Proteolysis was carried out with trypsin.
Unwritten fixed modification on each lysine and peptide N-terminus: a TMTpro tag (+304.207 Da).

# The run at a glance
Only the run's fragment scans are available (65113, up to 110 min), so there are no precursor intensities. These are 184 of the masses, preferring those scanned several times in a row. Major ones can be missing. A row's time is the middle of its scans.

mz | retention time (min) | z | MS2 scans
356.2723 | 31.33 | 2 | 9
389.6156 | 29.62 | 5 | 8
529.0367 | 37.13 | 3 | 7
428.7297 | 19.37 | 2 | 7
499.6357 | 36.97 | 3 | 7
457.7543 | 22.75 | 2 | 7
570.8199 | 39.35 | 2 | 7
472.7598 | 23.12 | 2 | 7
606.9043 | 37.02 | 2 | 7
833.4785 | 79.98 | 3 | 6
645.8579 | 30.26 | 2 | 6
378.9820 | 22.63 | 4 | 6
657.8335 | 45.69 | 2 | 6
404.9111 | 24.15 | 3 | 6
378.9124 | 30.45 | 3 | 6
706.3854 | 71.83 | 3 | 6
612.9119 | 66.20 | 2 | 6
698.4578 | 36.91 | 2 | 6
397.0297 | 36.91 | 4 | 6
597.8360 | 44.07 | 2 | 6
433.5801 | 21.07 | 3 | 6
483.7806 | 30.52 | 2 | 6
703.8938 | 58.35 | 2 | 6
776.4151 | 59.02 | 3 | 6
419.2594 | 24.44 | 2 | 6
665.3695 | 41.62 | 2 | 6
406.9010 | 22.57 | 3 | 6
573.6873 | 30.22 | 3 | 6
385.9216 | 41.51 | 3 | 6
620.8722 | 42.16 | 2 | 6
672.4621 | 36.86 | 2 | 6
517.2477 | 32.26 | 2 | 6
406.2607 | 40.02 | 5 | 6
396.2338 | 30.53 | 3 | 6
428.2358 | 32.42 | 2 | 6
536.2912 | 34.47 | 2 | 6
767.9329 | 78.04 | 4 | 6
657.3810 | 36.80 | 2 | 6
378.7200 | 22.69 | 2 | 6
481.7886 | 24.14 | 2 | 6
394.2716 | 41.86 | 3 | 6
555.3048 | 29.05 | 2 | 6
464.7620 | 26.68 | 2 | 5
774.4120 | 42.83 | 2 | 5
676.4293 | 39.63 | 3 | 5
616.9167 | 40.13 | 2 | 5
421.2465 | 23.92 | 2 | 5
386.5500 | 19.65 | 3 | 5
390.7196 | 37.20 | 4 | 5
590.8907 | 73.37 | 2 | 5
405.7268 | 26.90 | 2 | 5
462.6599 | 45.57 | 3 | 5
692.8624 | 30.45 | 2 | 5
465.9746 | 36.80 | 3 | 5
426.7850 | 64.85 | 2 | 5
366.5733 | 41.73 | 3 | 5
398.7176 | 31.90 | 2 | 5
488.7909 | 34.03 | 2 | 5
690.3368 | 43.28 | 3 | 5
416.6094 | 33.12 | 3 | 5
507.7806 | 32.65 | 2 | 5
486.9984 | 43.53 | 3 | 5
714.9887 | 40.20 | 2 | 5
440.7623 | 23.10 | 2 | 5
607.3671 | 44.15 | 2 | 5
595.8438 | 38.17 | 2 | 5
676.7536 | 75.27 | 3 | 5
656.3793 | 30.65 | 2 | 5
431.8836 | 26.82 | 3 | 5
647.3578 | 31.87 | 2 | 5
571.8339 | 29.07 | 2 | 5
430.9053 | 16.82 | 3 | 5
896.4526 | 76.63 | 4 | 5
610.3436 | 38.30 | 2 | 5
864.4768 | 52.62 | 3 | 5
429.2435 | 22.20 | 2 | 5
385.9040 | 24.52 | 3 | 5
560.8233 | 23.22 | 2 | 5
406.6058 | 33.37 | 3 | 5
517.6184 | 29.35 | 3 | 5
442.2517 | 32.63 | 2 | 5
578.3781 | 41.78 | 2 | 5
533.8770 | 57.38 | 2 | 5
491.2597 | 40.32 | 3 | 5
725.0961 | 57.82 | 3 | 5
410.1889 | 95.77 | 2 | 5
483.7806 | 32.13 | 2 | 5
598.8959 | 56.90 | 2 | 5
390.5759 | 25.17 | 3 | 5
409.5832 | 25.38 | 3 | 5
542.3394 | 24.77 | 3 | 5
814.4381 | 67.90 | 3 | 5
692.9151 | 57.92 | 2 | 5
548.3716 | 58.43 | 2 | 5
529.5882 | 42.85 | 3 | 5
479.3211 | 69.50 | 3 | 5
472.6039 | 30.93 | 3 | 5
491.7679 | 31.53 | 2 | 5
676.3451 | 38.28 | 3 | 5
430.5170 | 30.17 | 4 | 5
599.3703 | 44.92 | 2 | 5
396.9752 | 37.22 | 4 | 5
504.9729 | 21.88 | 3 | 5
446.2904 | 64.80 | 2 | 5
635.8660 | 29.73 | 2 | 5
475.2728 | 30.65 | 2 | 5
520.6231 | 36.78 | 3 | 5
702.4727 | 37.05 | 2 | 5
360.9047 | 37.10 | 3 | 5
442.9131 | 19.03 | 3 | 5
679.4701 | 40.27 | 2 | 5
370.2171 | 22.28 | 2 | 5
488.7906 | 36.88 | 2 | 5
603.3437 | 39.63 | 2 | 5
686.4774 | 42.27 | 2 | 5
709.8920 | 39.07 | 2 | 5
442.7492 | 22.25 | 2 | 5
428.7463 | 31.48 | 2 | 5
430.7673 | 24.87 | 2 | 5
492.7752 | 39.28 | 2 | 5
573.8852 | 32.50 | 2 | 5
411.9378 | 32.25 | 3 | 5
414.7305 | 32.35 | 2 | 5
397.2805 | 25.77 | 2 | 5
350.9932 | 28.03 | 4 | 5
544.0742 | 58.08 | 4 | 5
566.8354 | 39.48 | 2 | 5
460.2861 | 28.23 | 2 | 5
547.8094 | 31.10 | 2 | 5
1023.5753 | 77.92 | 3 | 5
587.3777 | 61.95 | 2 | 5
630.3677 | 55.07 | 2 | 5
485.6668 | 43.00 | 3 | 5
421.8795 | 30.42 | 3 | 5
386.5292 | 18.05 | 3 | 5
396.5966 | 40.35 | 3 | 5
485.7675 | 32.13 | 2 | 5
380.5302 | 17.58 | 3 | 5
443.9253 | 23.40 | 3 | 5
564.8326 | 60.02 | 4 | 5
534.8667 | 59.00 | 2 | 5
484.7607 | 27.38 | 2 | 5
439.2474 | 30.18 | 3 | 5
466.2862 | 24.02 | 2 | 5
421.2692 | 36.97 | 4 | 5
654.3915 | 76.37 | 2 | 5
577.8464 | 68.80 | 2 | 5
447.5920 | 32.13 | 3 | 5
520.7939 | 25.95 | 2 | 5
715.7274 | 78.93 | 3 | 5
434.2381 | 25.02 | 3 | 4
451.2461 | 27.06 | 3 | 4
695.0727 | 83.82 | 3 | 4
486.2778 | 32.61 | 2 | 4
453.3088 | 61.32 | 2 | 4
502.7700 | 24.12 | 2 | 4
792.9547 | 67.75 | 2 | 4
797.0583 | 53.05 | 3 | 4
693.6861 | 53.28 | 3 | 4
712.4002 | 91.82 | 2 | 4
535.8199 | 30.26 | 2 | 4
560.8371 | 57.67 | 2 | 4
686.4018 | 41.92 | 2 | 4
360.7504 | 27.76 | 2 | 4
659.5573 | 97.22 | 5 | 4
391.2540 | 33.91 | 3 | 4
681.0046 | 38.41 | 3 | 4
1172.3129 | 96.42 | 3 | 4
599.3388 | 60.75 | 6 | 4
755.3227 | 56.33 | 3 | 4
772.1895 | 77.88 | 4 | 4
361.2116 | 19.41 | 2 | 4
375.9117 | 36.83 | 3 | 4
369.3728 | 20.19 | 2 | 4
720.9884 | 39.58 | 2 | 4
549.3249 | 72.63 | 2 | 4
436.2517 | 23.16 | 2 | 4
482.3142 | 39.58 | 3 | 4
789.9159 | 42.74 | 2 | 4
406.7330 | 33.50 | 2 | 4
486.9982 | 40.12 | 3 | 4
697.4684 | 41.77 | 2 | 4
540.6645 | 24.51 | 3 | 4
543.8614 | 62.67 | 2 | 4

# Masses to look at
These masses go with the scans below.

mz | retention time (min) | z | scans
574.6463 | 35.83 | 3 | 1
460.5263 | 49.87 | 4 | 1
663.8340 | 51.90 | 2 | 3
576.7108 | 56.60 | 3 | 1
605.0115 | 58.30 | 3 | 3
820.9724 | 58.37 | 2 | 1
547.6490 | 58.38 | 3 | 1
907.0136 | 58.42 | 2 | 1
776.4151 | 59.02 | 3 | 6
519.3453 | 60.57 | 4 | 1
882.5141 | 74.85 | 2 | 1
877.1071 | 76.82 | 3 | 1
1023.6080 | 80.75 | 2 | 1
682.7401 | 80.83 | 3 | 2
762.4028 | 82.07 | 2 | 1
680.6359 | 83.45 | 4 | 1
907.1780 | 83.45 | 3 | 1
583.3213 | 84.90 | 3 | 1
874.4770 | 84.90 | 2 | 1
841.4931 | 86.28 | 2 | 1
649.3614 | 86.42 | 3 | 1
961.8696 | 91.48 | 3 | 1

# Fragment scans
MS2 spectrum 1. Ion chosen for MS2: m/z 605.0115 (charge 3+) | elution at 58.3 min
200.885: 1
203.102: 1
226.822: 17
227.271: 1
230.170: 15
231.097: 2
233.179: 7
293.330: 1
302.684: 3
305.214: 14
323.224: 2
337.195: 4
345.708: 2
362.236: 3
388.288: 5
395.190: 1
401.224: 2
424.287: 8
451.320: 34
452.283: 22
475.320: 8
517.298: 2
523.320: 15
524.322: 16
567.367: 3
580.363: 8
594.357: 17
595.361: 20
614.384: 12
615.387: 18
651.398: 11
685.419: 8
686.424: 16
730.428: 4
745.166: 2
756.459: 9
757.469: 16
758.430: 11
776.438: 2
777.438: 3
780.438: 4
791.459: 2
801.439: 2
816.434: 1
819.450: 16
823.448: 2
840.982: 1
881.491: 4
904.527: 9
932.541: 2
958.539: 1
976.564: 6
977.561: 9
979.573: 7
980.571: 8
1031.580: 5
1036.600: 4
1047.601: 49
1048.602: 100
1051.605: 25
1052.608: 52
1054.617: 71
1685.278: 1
Rank 1: GIESQITEAEK, highly likely
Labelled peaks: {"y1": 451.320, "y2": 580.363, "y3": 651.398, "y4": 780.438, "y5": 881.491, "b1": 362.236, "b2": 475.320, "b5": 819.450, "b6": 932.541, "y6-H2O": 976.564, "b5-H2O": 801.439, "a5": 791.459, "tag ion": 305.214}

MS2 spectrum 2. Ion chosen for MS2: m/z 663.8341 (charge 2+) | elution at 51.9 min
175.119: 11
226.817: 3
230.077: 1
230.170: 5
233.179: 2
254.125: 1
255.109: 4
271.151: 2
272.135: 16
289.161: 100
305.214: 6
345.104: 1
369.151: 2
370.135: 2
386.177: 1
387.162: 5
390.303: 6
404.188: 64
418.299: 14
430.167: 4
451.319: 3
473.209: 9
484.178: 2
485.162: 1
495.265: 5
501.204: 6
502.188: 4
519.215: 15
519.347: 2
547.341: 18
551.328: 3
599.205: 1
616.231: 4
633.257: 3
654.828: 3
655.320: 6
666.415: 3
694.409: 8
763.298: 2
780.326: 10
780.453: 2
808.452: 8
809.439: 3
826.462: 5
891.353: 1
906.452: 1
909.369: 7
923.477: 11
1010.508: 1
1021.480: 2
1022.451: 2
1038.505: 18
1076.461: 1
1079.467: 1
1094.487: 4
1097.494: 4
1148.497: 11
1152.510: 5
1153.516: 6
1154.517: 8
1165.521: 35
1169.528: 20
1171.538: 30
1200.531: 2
Rank 1: LEFNN(+0.98)DNR, almost certain
Labelled peaks: {"y1": 175.119, "y2": 289.161, "y3": 404.188, "y4": 519.215, "y5": 633.257, "y6": 780.326, "y7": 909.369, "b1": 418.299, "b2": 547.341, "b3": 694.409, "b4": 808.452, "b5": 923.477, "b6": 1038.505, "y2-H2O": 271.151, "y2-NH3": 272.135, "y3-H2O": 386.177, "y3-NH3": 387.162, "y4-H2O": 501.204, "y4-NH3": 502.188, "y5-NH3": 616.231, "y6-NH3": 763.298, "y7-H2O": 891.353, "b5-NH3": 906.452, "b6-NH3": 1021.480, "a1": 390.303, "a2": 519.347, "a3": 666.415, "a4": 780.453, "a6": 1010.508, "p-H2O++": 654.828, "p-NH3++": 655.320, "int NN(+0.98)": 230.077, "int NN(+0.98)D": 345.104, "tag ion": 305.214}

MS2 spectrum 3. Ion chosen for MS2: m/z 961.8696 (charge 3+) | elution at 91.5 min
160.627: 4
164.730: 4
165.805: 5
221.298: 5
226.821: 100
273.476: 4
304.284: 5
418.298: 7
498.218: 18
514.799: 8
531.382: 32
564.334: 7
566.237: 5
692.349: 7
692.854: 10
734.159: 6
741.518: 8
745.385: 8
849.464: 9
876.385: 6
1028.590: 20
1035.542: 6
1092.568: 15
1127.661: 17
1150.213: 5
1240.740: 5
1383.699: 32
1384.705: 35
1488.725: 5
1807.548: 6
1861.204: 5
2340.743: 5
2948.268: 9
Rank 1: LLPLGDDVIFIPGHGPLSTLGYER, highly likely
Labelled peaks: {"y9": 1035.542, "y10": 1092.568, "y13": 1383.699, "y13++": 692.349, "b1": 418.298, "b2": 531.382, "b4": 741.518, "b7": 1028.590, "b8": 1127.661, "b9": 1240.740, "int PLGDD": 498.218, "y13++ isotope": 692.854, "y13 isotope": 1384.705}

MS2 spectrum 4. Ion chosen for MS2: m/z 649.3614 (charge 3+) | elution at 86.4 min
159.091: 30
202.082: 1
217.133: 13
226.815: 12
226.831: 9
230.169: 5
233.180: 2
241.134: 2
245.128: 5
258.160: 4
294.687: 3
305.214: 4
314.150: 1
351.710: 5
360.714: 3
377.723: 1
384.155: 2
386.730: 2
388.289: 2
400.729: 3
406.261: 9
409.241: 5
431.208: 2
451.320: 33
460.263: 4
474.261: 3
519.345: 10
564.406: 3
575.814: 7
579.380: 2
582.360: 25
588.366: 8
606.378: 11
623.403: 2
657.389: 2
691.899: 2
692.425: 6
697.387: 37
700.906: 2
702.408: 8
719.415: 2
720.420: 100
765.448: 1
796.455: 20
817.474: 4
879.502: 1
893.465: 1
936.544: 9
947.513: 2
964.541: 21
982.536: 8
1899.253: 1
Rank 1: TLSNPFWVDMK, almost certain
Labelled peaks: {"y1": 451.320, "y2": 582.360, "y3": 697.387, "y4": 796.455, "y5": 982.536, "b1": 406.261, "b2": 519.345, "b3": 606.378, "b4": 720.420, "b5": 817.474, "b6": 964.541, "b3-H2O": 588.366, "b4-H2O": 702.408, "b6-NH3": 947.513, "a4": 692.425, "a6": 936.544, "int SN": 202.082, "int PF-CO": 217.133, "int PF": 245.128, "int PFW": 431.208, "imm W": 159.091, "tag ion": 305.214}

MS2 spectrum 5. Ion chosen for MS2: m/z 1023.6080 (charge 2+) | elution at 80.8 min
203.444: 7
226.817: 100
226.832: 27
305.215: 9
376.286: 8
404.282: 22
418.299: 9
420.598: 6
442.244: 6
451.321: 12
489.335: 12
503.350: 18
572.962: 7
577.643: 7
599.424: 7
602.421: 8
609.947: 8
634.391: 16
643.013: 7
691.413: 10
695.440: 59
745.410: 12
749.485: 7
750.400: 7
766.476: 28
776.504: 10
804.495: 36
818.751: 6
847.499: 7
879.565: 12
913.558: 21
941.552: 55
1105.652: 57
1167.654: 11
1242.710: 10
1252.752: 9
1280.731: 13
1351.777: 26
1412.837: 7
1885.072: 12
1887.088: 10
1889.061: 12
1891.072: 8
Rank 1: VVMGLHPEIAPFK, almost certain
Labelled peaks: {"y1": 451.321, "y3": 695.440, "y4": 766.476, "y5": 879.565, "y7": 1105.652, "y8": 1242.710, "y10": 1412.837, "b1": 404.282, "b2": 503.350, "b3": 634.391, "b4": 691.413, "b5": 804.495, "b6": 941.552, "b8": 1167.654, "b9": 1280.731, "b10": 1351.777, "a1": 376.286, "a5": 776.504, "a6": 913.558, "tag ion": 305.215}

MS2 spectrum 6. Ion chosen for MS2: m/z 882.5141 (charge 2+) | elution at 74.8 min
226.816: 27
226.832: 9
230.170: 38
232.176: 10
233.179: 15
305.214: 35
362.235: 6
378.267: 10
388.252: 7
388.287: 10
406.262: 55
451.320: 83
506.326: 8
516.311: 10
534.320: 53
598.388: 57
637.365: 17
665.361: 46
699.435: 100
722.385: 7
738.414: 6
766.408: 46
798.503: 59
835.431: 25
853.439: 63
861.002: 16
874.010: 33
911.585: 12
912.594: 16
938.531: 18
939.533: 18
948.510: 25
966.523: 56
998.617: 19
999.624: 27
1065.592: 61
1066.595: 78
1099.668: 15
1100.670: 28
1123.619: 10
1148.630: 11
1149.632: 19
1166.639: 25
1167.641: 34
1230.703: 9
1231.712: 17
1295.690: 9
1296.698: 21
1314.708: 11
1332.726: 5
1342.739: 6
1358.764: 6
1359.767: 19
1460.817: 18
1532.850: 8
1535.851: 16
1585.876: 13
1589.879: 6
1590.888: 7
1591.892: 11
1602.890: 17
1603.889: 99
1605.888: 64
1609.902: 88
Rank 1: TQMTSIVTFK, almost certain
Labelled peaks: {"y1": 451.320, "y2": 598.388, "y3": 699.435, "y4": 798.503, "y5": 911.585, "y6": 998.617, "y7": 1099.668, "y8": 1230.703, "y9": 1358.764, "b1": 406.262, "b2": 534.320, "b3": 665.361, "b4": 766.408, "b5": 853.439, "b6": 966.523, "b7": 1065.592, "b8": 1166.639, "b2-H2O": 516.311, "b5-H2O": 835.431, "b6-H2O": 948.510, "b8-H2O": 1148.630, "b9-H2O": 1295.690, "a1": 378.267, "a2": 506.326, "a3": 637.365, "a4": 738.414, "a6": 938.531, "tag ion": 305.214, "a6 isotope": 939.533, "b7 isotope": 1066.595, "b8 isotope": 1167.641}

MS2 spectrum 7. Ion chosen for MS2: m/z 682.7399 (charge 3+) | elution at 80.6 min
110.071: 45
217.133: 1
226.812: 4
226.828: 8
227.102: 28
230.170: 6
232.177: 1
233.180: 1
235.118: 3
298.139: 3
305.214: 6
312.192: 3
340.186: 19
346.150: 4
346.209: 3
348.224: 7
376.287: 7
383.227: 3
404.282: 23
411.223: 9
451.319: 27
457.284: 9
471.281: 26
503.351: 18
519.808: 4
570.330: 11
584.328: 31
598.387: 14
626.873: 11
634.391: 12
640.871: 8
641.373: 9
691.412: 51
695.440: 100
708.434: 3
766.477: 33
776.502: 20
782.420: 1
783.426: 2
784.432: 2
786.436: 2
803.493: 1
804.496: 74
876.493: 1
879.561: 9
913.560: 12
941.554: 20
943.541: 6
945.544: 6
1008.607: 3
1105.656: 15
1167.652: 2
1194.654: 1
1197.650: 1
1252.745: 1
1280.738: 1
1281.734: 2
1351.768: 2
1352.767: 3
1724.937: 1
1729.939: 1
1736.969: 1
Same neutral mass as scan 5, in a different charge state and at about the same time. Shared peaks include that scan's b8, b9, b10, y1, y3, y4, y5 and y7.
Rank 1: VVMGLHPEIAPFK, almost certain
Labelled peaks: {"y1": 451.319, "y2": 598.387, "y3": 695.440, "y3++": 348.224, "y4": 766.477, "y5": 879.561, "y6": 1008.607, "y7": 1105.656, "b1": 404.282, "b2": 503.351, "b3": 634.391, "b4": 691.412, "b5": 804.496, "b6": 941.554, "b6++": 471.281, "b7++": 519.808, "b8": 1167.652, "b8++": 584.328, "b9": 1280.738, "b9++": 640.871, "b10": 1351.768, "a1": 376.287, "a5": 776.502, "a6": 913.560, "a9": 1252.745, "int PE": 227.102, "int HP": 235.118, "int PEI": 340.186, "int PEIA": 411.223, "imm H": 110.071, "tag ion": 305.214, "b9++ isotope": 641.373, "b9 isotope": 1281.734, "b10 isotope": 1352.767}

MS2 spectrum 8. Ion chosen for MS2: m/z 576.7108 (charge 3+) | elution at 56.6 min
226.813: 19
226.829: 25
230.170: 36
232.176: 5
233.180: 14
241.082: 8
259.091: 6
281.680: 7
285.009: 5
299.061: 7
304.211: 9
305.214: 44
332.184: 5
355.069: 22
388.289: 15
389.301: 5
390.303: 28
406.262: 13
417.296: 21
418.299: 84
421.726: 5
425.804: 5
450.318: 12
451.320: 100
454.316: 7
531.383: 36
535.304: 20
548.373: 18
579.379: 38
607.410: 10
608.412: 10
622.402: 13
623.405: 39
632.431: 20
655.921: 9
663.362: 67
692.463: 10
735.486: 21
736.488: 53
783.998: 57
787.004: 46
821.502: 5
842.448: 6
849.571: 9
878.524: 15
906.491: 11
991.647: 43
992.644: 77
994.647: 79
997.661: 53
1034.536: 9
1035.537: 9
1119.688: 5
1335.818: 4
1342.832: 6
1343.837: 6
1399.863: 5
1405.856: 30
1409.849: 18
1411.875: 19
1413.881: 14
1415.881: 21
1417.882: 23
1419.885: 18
Rank 1: LKGLEQK, more likely than not
Labelled peaks: {"y1": 451.320, "y2": 579.379, "y4": 821.502, "y5": 878.524, "y6++": 655.921, "b1": 418.299, "b2++": 425.804, "b3++": 454.316, "y2-NH3++": 281.680, "b2-NH3++": 417.296, "a1": 390.303, "tag ion": 305.214}

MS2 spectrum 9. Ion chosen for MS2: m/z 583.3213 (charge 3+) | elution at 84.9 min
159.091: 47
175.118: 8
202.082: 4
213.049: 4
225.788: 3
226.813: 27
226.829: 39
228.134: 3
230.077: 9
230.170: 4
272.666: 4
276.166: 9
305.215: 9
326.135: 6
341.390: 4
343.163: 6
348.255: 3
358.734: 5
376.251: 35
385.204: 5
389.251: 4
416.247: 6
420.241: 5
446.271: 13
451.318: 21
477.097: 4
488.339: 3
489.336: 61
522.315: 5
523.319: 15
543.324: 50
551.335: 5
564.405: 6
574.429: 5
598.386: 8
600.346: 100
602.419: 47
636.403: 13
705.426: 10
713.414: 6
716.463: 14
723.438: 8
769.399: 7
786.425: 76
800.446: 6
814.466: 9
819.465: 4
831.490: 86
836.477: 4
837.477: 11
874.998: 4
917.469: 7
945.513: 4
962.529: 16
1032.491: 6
Rank 1: ALLNDMWGPGLTR, almost certain
Labelled peaks: {"y1": 175.118, "y2": 276.166, "y3": 389.251, "y4": 446.271, "y5": 543.324, "y6": 600.346, "y7": 786.425, "y8": 917.469, "y9": 1032.491, "b1": 376.251, "b2": 489.336, "b3": 602.419, "b4": 716.463, "b5": 831.490, "b6": 962.529, "y7-NH3": 769.399, "y7-NH3++": 385.204, "b5-NH3": 814.466, "a1": 348.255, "a3": 574.429, "int ND-CO": 202.082, "int LN": 228.134, "int ND": 230.077, "int LND": 343.163, "imm W": 159.091, "tag ion": 305.215}

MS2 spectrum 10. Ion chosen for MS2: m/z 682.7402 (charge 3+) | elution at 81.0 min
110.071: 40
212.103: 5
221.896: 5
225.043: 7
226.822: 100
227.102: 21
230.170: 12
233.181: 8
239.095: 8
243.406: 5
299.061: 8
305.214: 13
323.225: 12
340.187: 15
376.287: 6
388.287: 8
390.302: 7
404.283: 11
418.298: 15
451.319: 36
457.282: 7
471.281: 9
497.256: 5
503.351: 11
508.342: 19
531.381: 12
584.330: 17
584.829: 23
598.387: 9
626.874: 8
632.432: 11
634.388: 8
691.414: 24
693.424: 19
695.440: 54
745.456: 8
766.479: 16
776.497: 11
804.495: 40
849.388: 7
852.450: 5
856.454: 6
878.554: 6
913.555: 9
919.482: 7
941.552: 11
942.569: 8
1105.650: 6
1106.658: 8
The same precursor as scan 7 and at about the same time. The peaks in common include that scan's b6, b6++, b8++, y1, y2, y3, y4 and y7.
Rank 1: VVMGLHPEIAPFK, almost certain
Labelled peaks: {"y1": 451.319, "y2": 598.387, "y3": 695.440, "y4": 766.479, "y7": 1105.650, "b1": 404.283, "b2": 503.351, "b3": 634.388, "b4": 691.414, "b5": 804.495, "b6": 941.552, "b6++": 471.281, "b8++": 584.330, "a1": 376.287, "a5": 776.497, "a6": 913.555, "int PE": 227.102, "int PEI": 340.187, "imm H": 110.071, "tag ion": 305.214, "b8++ isotope": 584.829, "y7 isotope": 1106.658}

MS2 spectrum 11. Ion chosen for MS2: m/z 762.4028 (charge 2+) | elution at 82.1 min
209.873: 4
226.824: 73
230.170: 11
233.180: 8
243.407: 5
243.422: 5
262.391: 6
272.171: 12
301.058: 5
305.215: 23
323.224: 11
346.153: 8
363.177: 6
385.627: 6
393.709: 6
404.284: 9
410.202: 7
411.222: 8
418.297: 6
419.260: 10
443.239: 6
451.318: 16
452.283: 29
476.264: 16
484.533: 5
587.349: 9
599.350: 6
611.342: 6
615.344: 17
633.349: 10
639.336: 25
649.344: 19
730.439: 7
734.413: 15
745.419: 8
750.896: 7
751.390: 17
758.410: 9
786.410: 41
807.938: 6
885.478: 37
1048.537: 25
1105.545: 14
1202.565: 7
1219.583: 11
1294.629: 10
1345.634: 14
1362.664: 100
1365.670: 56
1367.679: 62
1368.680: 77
Rank 1: NGYFVYLMGR, almost certain
Labelled peaks: {"y3": 363.177, "y4": 476.264, "y7++": 443.239, "y9": 1105.545, "b1": 419.260, "b3": 639.336, "b4": 786.410, "b5": 885.478, "b6": 1048.537, "y3-NH3": 346.153, "a3": 611.342, "a4": 758.410, "tag ion": 305.215}

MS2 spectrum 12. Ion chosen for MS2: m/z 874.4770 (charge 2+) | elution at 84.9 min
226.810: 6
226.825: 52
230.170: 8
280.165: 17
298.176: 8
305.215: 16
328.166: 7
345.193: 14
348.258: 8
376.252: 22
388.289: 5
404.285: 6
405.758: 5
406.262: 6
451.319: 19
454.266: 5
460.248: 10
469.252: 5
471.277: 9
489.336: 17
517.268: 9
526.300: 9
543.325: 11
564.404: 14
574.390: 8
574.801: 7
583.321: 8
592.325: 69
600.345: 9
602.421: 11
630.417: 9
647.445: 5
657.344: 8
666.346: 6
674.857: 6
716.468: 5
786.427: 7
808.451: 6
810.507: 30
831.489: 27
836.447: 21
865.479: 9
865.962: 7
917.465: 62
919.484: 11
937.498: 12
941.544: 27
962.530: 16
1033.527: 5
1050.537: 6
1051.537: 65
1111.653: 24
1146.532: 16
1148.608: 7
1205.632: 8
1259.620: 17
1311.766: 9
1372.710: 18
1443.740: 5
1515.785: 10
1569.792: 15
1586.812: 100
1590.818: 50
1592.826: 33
The same neutral mass as scan 9, at another charge and at about the same time. The peaks in common include scan 9's b3, b4, b5, b6, y5, y6, y7 and y8.
Rank 1: ALLNDMWGPGLTR, almost certain
Labelled peaks: {"y5": 543.325, "y6": 600.345, "y7": 786.427, "y8": 917.465, "y10": 1146.532, "y11": 1259.620, "y12": 1372.710, "b1": 376.252, "b2": 489.336, "b3": 602.421, "b4": 716.468, "b5": 831.489, "b6": 962.530, "b7": 1148.608, "b8": 1205.632, "y5-NH3": 526.300, "y6-NH3": 583.321, "a1": 348.258, "p-H2O++": 865.479, "p-NH3++": 865.962, "tag ion": 305.215}

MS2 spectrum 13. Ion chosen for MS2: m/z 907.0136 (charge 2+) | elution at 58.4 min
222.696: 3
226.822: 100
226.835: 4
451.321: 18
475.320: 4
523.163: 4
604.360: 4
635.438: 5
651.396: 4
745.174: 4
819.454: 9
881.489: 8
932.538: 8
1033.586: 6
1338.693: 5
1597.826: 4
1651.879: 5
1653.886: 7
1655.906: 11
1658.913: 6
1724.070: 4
Same neutral mass as scan 1, in a different charge state and at about the same time. Recurring here: that scan's b2, b5, b6, y1, y3 and y5.
Rank 1: GIESQITEAEK, almost certain
Labelled peaks: {"y1": 451.321, "y3": 651.396, "y5": 881.489, "b2": 475.320, "b3": 604.360, "b5": 819.454, "b6": 932.538, "b7": 1033.586}

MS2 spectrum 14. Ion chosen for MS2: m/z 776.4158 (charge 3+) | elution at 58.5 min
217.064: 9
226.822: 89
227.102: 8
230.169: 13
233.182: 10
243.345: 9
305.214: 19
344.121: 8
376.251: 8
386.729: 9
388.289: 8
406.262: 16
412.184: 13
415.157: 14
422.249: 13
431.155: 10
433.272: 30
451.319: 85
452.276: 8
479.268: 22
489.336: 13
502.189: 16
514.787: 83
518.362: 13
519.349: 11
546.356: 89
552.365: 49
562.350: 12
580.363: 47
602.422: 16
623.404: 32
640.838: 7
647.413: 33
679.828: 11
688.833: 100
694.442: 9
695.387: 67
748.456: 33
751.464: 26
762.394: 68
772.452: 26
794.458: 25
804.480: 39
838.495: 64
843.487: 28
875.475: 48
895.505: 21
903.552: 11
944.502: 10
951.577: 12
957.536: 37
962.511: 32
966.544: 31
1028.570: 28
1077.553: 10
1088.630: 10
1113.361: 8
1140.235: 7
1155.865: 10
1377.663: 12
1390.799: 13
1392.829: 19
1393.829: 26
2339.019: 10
Rank 1: QIPEANAM(+15.99)SVATVDEK, almost certain
Labelled peaks: {"y1": 451.319, "y2": 580.363, "y3": 695.387, "y4": 794.458, "y5": 895.505, "y6": 966.544, "b1": 433.272, "b2": 546.356, "b4": 772.452, "b5": 843.487, "b6": 957.536, "b7": 1028.570, "y2-H2O": 562.350, "a2": 518.362, "int PEAN": 412.184, "tag ion": 305.214}
Likely also present: GVGEDISDGGNAISGAATK/3 at m/z 776.41, with y2 552.365, y3 623.404, y4 694.442, y5 751.464, b5 762.394, y6 838.495, b6 875.475, y7 951.577, b7 962.511

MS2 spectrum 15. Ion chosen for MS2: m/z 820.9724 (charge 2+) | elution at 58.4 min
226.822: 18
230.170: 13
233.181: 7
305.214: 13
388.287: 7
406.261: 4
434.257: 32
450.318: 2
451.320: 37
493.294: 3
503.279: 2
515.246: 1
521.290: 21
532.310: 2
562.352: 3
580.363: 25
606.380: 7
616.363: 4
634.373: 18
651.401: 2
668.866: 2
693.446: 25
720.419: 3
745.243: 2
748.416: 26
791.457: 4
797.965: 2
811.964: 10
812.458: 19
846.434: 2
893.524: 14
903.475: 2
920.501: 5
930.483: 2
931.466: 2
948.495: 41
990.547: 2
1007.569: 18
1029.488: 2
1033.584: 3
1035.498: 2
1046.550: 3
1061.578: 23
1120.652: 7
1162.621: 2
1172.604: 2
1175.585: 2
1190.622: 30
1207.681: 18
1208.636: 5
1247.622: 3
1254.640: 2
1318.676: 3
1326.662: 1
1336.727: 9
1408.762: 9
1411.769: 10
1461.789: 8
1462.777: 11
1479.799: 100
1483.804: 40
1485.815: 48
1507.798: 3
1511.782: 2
Rank 1: ESLNAELEK, almost certain
Labelled peaks: {"y1": 451.320, "y2": 580.363, "y3": 693.446, "y5": 893.524, "y6": 1007.569, "y7": 1120.652, "y8": 1207.681, "b1": 434.257, "b2": 521.290, "b3": 634.373, "b4": 748.416, "b6": 948.495, "b7": 1061.578, "b8": 1190.622, "y2-H2O": 562.352, "y6-NH3": 990.547, "b2-H2O": 503.279, "b3-H2O": 616.363, "b6-H2O": 930.483, "b6-NH3": 931.466, "b8-H2O": 1172.604, "a1": 406.261, "a2": 493.294, "a3": 606.380, "a4": 720.419, "a6": 920.501, "a7": 1033.584, "a8": 1162.621, "p-H2O++": 811.964, "p-NH3++": 812.458, "tag ion": 305.214}

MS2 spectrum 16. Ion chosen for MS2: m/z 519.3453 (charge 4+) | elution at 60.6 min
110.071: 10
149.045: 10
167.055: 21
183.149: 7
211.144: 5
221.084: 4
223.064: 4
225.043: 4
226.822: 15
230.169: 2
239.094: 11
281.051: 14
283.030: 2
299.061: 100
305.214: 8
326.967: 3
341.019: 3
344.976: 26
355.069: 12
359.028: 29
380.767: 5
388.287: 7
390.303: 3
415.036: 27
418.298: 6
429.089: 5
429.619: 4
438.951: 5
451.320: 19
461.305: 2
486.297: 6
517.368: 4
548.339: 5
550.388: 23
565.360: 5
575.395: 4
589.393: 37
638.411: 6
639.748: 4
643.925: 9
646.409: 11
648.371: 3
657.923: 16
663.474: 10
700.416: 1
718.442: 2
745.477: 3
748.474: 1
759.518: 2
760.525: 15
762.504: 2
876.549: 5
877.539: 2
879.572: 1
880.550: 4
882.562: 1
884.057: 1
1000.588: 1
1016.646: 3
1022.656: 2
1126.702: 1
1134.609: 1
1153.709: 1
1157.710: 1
Rank 1: IVEVKHPLVK, almost certain
Labelled peaks: {"y1": 451.320, "y2": 550.388, "y3": 663.474, "y4": 760.525, "y4++": 380.767, "b1": 418.298, "b2": 517.368, "b3": 646.409, "b4": 745.477, "b5++": 589.393, "b6++": 657.923, "b6+++": 438.951, "y5-NH3": 880.550, "a1": 390.303, "imm H": 110.071, "tag ion": 305.214}

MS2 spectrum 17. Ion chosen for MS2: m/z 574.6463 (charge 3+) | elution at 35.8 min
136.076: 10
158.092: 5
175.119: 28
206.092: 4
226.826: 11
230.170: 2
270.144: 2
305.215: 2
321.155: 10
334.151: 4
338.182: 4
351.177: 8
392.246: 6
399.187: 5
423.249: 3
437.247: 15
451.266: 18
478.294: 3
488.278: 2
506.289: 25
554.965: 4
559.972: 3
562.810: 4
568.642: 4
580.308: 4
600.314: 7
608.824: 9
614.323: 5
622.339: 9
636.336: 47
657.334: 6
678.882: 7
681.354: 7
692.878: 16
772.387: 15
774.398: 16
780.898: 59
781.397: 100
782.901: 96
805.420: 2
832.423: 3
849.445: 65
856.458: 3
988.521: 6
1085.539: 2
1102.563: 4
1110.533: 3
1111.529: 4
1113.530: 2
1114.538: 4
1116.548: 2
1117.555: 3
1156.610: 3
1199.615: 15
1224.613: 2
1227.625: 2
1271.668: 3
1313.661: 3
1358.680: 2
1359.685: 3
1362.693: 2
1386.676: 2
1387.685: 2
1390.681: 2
Rank 1: SNPNRPATEIYR, almost certain
Labelled peaks: {"y1": 175.119, "y2": 338.182, "y3": 451.266, "y4": 580.308, "y5": 681.354, "y7": 849.445, "y10++": 608.824, "b1": 392.246, "b2": 506.289, "b5++": 437.247, "b9": 1271.668, "b9++": 636.336, "b10++": 692.878, "y1-NH3": 158.092, "y2-NH3": 321.155, "y7-NH3": 832.423, "y8-NH3": 988.521, "y9-NH3": 1102.563, "y10-NH3": 1199.615, "y10-NH3++": 600.314, "y11-NH3": 1313.661, "y11-NH3++": 657.334, "b2-H2O": 488.278, "b5-NH3": 856.458, "b8-H2O++": 562.810, "a2": 478.294, "p-H2O+++": 568.642, "int PAT": 270.144, "int PATE": 399.187, "imm Y": 136.076, "tag ion": 305.215}

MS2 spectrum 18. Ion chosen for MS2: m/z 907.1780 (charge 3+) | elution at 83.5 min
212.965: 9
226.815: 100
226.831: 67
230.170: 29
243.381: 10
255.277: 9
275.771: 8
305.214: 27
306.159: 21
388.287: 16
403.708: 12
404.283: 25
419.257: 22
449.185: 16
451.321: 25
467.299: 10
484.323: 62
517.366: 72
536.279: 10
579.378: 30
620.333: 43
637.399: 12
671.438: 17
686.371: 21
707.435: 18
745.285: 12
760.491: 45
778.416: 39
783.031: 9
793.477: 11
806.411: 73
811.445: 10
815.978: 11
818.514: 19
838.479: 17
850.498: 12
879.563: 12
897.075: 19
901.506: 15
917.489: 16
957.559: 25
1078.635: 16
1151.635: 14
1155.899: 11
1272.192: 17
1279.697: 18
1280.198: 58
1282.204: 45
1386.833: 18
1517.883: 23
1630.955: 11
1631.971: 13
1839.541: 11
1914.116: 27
Rank 1: NSNWPSVLMNENKIPVIR, highly likely
Labelled peaks: {"y4": 484.323, "y9": 1386.833, "y10": 1517.883, "y11": 1630.955, "y11++": 815.978, "y14": 1914.116, "y14++": 957.559, "b1": 419.257, "b3": 620.333, "b4": 806.411, "y4-NH3": 467.299, "a4": 778.416, "p-NH3+++": 901.506, "tag ion": 305.214, "y11 isotope": 1631.971}

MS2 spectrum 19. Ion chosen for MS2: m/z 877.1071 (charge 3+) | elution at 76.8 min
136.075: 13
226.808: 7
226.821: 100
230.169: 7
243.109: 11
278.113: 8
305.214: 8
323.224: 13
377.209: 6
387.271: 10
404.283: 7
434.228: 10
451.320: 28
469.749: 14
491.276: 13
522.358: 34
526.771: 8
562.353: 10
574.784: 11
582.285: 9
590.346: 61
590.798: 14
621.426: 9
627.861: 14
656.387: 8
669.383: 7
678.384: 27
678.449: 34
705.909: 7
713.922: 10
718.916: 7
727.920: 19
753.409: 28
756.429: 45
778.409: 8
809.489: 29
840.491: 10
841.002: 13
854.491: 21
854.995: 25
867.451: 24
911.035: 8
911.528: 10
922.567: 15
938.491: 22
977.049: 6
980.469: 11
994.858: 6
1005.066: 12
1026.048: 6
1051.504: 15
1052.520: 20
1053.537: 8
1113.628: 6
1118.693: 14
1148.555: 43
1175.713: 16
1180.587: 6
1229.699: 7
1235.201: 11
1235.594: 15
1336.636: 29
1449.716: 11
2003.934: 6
Rank 1: EGVYNANQLTSPASDEFDLVR, almost certain
Labelled peaks: {"y3": 387.271, "y6": 778.409, "y8": 980.469, "y9": 1051.504, "y10": 1148.555, "y10++": 574.784, "y11": 1235.594, "y12": 1336.636, "y13": 1449.716, "b2": 491.276, "b3": 590.346, "b4": 753.409, "b5": 867.451, "b6": 938.491, "b7": 1052.520, "b8": 1180.587, "a3": 562.353, "imm Y": 136.075, "tag ion": 305.214}

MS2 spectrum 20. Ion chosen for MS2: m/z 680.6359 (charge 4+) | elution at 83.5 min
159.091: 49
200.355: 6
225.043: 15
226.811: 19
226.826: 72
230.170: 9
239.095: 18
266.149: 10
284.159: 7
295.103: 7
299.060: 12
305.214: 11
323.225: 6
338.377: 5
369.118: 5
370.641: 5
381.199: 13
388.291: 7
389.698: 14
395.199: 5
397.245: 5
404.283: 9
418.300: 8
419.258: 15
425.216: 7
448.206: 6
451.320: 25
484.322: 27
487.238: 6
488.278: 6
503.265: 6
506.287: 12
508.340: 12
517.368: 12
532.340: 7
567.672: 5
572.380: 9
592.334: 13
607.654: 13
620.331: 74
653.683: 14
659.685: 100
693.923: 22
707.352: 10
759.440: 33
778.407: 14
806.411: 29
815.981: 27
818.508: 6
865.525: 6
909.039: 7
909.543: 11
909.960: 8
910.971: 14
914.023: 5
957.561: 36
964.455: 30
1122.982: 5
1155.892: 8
The same neutral mass as scan 18, in a different charge state and at about the same time. Shared peaks include scan 18's b1, b3, b4, y4, y11++ and y14++.
Rank 1: NSNWPSVLMNENKIPVIR, almost certain
Labelled peaks: {"y4": 484.322, "y7++": 572.380, "y9++": 693.923, "y10++": 759.440, "y11++": 815.981, "y12++": 865.525, "y13++": 909.039, "y14++": 957.561, "b1": 419.258, "b2": 506.287, "b3": 620.331, "b4": 806.411, "b2-H2O": 488.278, "a3": 592.334, "int PSV-H2O": 266.149, "int PSV": 284.159, "int PSVL": 397.245, "imm W": 159.091, "tag ion": 305.214, "y13++ isotope": 909.543}

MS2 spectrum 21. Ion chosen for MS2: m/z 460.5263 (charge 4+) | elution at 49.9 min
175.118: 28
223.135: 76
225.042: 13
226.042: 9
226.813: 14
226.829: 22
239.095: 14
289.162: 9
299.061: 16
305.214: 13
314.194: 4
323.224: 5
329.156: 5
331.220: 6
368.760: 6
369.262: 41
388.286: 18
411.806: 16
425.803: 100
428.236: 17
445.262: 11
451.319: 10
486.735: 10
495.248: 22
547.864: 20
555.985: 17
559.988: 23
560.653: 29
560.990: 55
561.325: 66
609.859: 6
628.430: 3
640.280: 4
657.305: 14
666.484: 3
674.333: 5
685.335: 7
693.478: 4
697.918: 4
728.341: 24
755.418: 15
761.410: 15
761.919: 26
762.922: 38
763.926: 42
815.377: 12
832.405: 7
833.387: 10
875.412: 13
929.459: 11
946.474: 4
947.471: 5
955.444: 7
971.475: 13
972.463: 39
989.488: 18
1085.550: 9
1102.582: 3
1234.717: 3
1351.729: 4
Rank 1: KLPFANDNRR, almost certain
Labelled peaks: {"y1": 175.118, "y2": 331.220, "y3": 445.262, "y3++": 223.135, "y5": 674.333, "y8": 989.488, "y8++": 495.248, "y9": 1102.582, "b1++": 369.262, "b2++": 425.803, "b4++": 547.864, "b7++": 697.918, "y2-NH3": 314.194, "y3-NH3": 428.236, "y5-NH3": 657.305, "y5-NH3++": 329.156, "y6-NH3": 728.341, "y7-NH3": 875.412, "y8-H2O": 971.475, "y8-NH3": 972.463, "y8-NH3++": 486.735, "y9-NH3": 1085.550, "tag ion": 305.214}

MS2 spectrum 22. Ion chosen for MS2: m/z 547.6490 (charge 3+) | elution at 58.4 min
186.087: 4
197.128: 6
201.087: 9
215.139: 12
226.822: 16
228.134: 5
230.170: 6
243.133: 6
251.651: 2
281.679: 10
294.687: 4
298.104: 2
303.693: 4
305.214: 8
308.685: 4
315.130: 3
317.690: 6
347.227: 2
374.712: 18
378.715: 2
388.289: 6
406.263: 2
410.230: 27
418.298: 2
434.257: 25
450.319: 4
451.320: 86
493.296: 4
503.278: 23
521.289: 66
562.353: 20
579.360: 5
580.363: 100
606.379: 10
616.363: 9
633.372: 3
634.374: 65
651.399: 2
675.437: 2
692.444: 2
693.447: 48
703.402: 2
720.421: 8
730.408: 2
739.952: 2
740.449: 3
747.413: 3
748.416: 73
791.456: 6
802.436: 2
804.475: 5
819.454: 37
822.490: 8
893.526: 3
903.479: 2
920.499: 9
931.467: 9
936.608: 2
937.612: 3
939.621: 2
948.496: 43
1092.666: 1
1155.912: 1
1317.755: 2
Same neutral mass as scan 15, at another charge and at about the same time. Recurring here: that scan's b2, b3, b4, b6, y1, y2, y3 and y5.
Rank 1: ESLNAELEK, almost certain
Labelled peaks: {"y1": 451.320, "y2": 580.363, "y3": 693.447, "y3++": 347.227, "y4": 822.490, "y5": 893.526, "b1": 434.257, "b2": 521.289, "b3": 634.374, "b4": 748.416, "b5": 819.454, "b6": 948.496, "y2-H2O": 562.353, "y2-H2O++": 281.679, "y3-H2O": 675.437, "y4-H2O": 804.475, "b2-H2O": 503.278, "b3-H2O": 616.363, "b4-H2O": 730.408, "b6-NH3": 931.467, "a1": 406.263, "a2": 493.296, "a3": 606.379, "a4": 720.421, "a5": 791.456, "a6": 920.499, "int NA": 186.087, "int AE": 201.087, "int EL-CO": 215.139, "int LN": 228.134, "int EL": 243.133, "int NAE": 315.130, "tag ion": 305.214}

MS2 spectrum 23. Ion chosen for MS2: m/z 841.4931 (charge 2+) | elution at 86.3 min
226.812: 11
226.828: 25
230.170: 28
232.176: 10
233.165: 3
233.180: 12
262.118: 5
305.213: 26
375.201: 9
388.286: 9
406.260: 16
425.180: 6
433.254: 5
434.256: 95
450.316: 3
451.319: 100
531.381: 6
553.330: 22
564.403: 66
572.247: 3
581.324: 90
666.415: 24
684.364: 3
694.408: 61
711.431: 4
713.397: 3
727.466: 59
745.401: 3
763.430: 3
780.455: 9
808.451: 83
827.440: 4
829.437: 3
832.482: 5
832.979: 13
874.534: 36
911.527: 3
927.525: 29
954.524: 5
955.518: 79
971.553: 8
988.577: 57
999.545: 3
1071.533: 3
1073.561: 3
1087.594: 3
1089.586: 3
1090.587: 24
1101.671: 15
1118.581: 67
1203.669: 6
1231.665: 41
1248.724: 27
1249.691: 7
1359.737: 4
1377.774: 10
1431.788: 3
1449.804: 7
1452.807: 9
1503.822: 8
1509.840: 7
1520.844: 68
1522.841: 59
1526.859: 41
Rank 1: EFINFYLK, almost certain
Labelled peaks: {"y1": 451.319, "y2": 564.403, "y3": 727.466, "y4": 874.534, "y5": 988.577, "y7": 1248.724, "b1": 434.256, "b2": 581.324, "b3": 694.408, "b4": 808.451, "b5": 955.518, "b6": 1118.581, "b7": 1231.665, "y5-NH3": 971.553, "a1": 406.260, "a2": 553.330, "a3": 666.415, "a4": 780.455, "a5": 927.525, "a6": 1090.587, "a7": 1203.669, "p-H2O++": 832.482, "p-NH3++": 832.979, "int NF": 262.118, "int FIN": 375.201, "int NFY": 425.180, "tag ion": 305.213}

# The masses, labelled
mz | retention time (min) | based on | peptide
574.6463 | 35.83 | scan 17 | SNPNRPATEIYR
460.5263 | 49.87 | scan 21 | KLPFANDNRR
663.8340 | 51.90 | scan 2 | LEFNN(+0.98)DNR
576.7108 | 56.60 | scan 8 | LKGLEQK (uncertain)
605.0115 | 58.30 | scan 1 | GIESQITEAEK
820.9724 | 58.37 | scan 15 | ESLNAELEK
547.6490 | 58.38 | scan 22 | ESLNAELEK
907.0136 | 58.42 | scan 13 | GIESQITEAEK
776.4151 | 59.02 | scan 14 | QIPEANAM(+15.99)SVATVDEK
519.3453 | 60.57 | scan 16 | IVEVKHPLVK
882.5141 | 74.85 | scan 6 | TQMTSIVTFK
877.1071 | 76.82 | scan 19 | EGVYNANQLTSPASDEFDLVR
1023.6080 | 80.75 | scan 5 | VVMGLHPEIAPFK
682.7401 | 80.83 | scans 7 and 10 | VVMGLHPEIAPFK
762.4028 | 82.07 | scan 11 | NGYFVYLMGR
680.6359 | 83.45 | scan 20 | NSNWPSVLMNENKIPVIR
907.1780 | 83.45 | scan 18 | NSNWPSVLMNENKIPVIR
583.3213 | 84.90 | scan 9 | ALLNDMWGPGLTR
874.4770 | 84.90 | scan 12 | ALLNDMWGPGLTR
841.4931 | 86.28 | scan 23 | EFINFYLK
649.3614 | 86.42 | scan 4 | TLSNPFWVDMK
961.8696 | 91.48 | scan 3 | LLPLGDDVIFIPGHGPLSTLGYER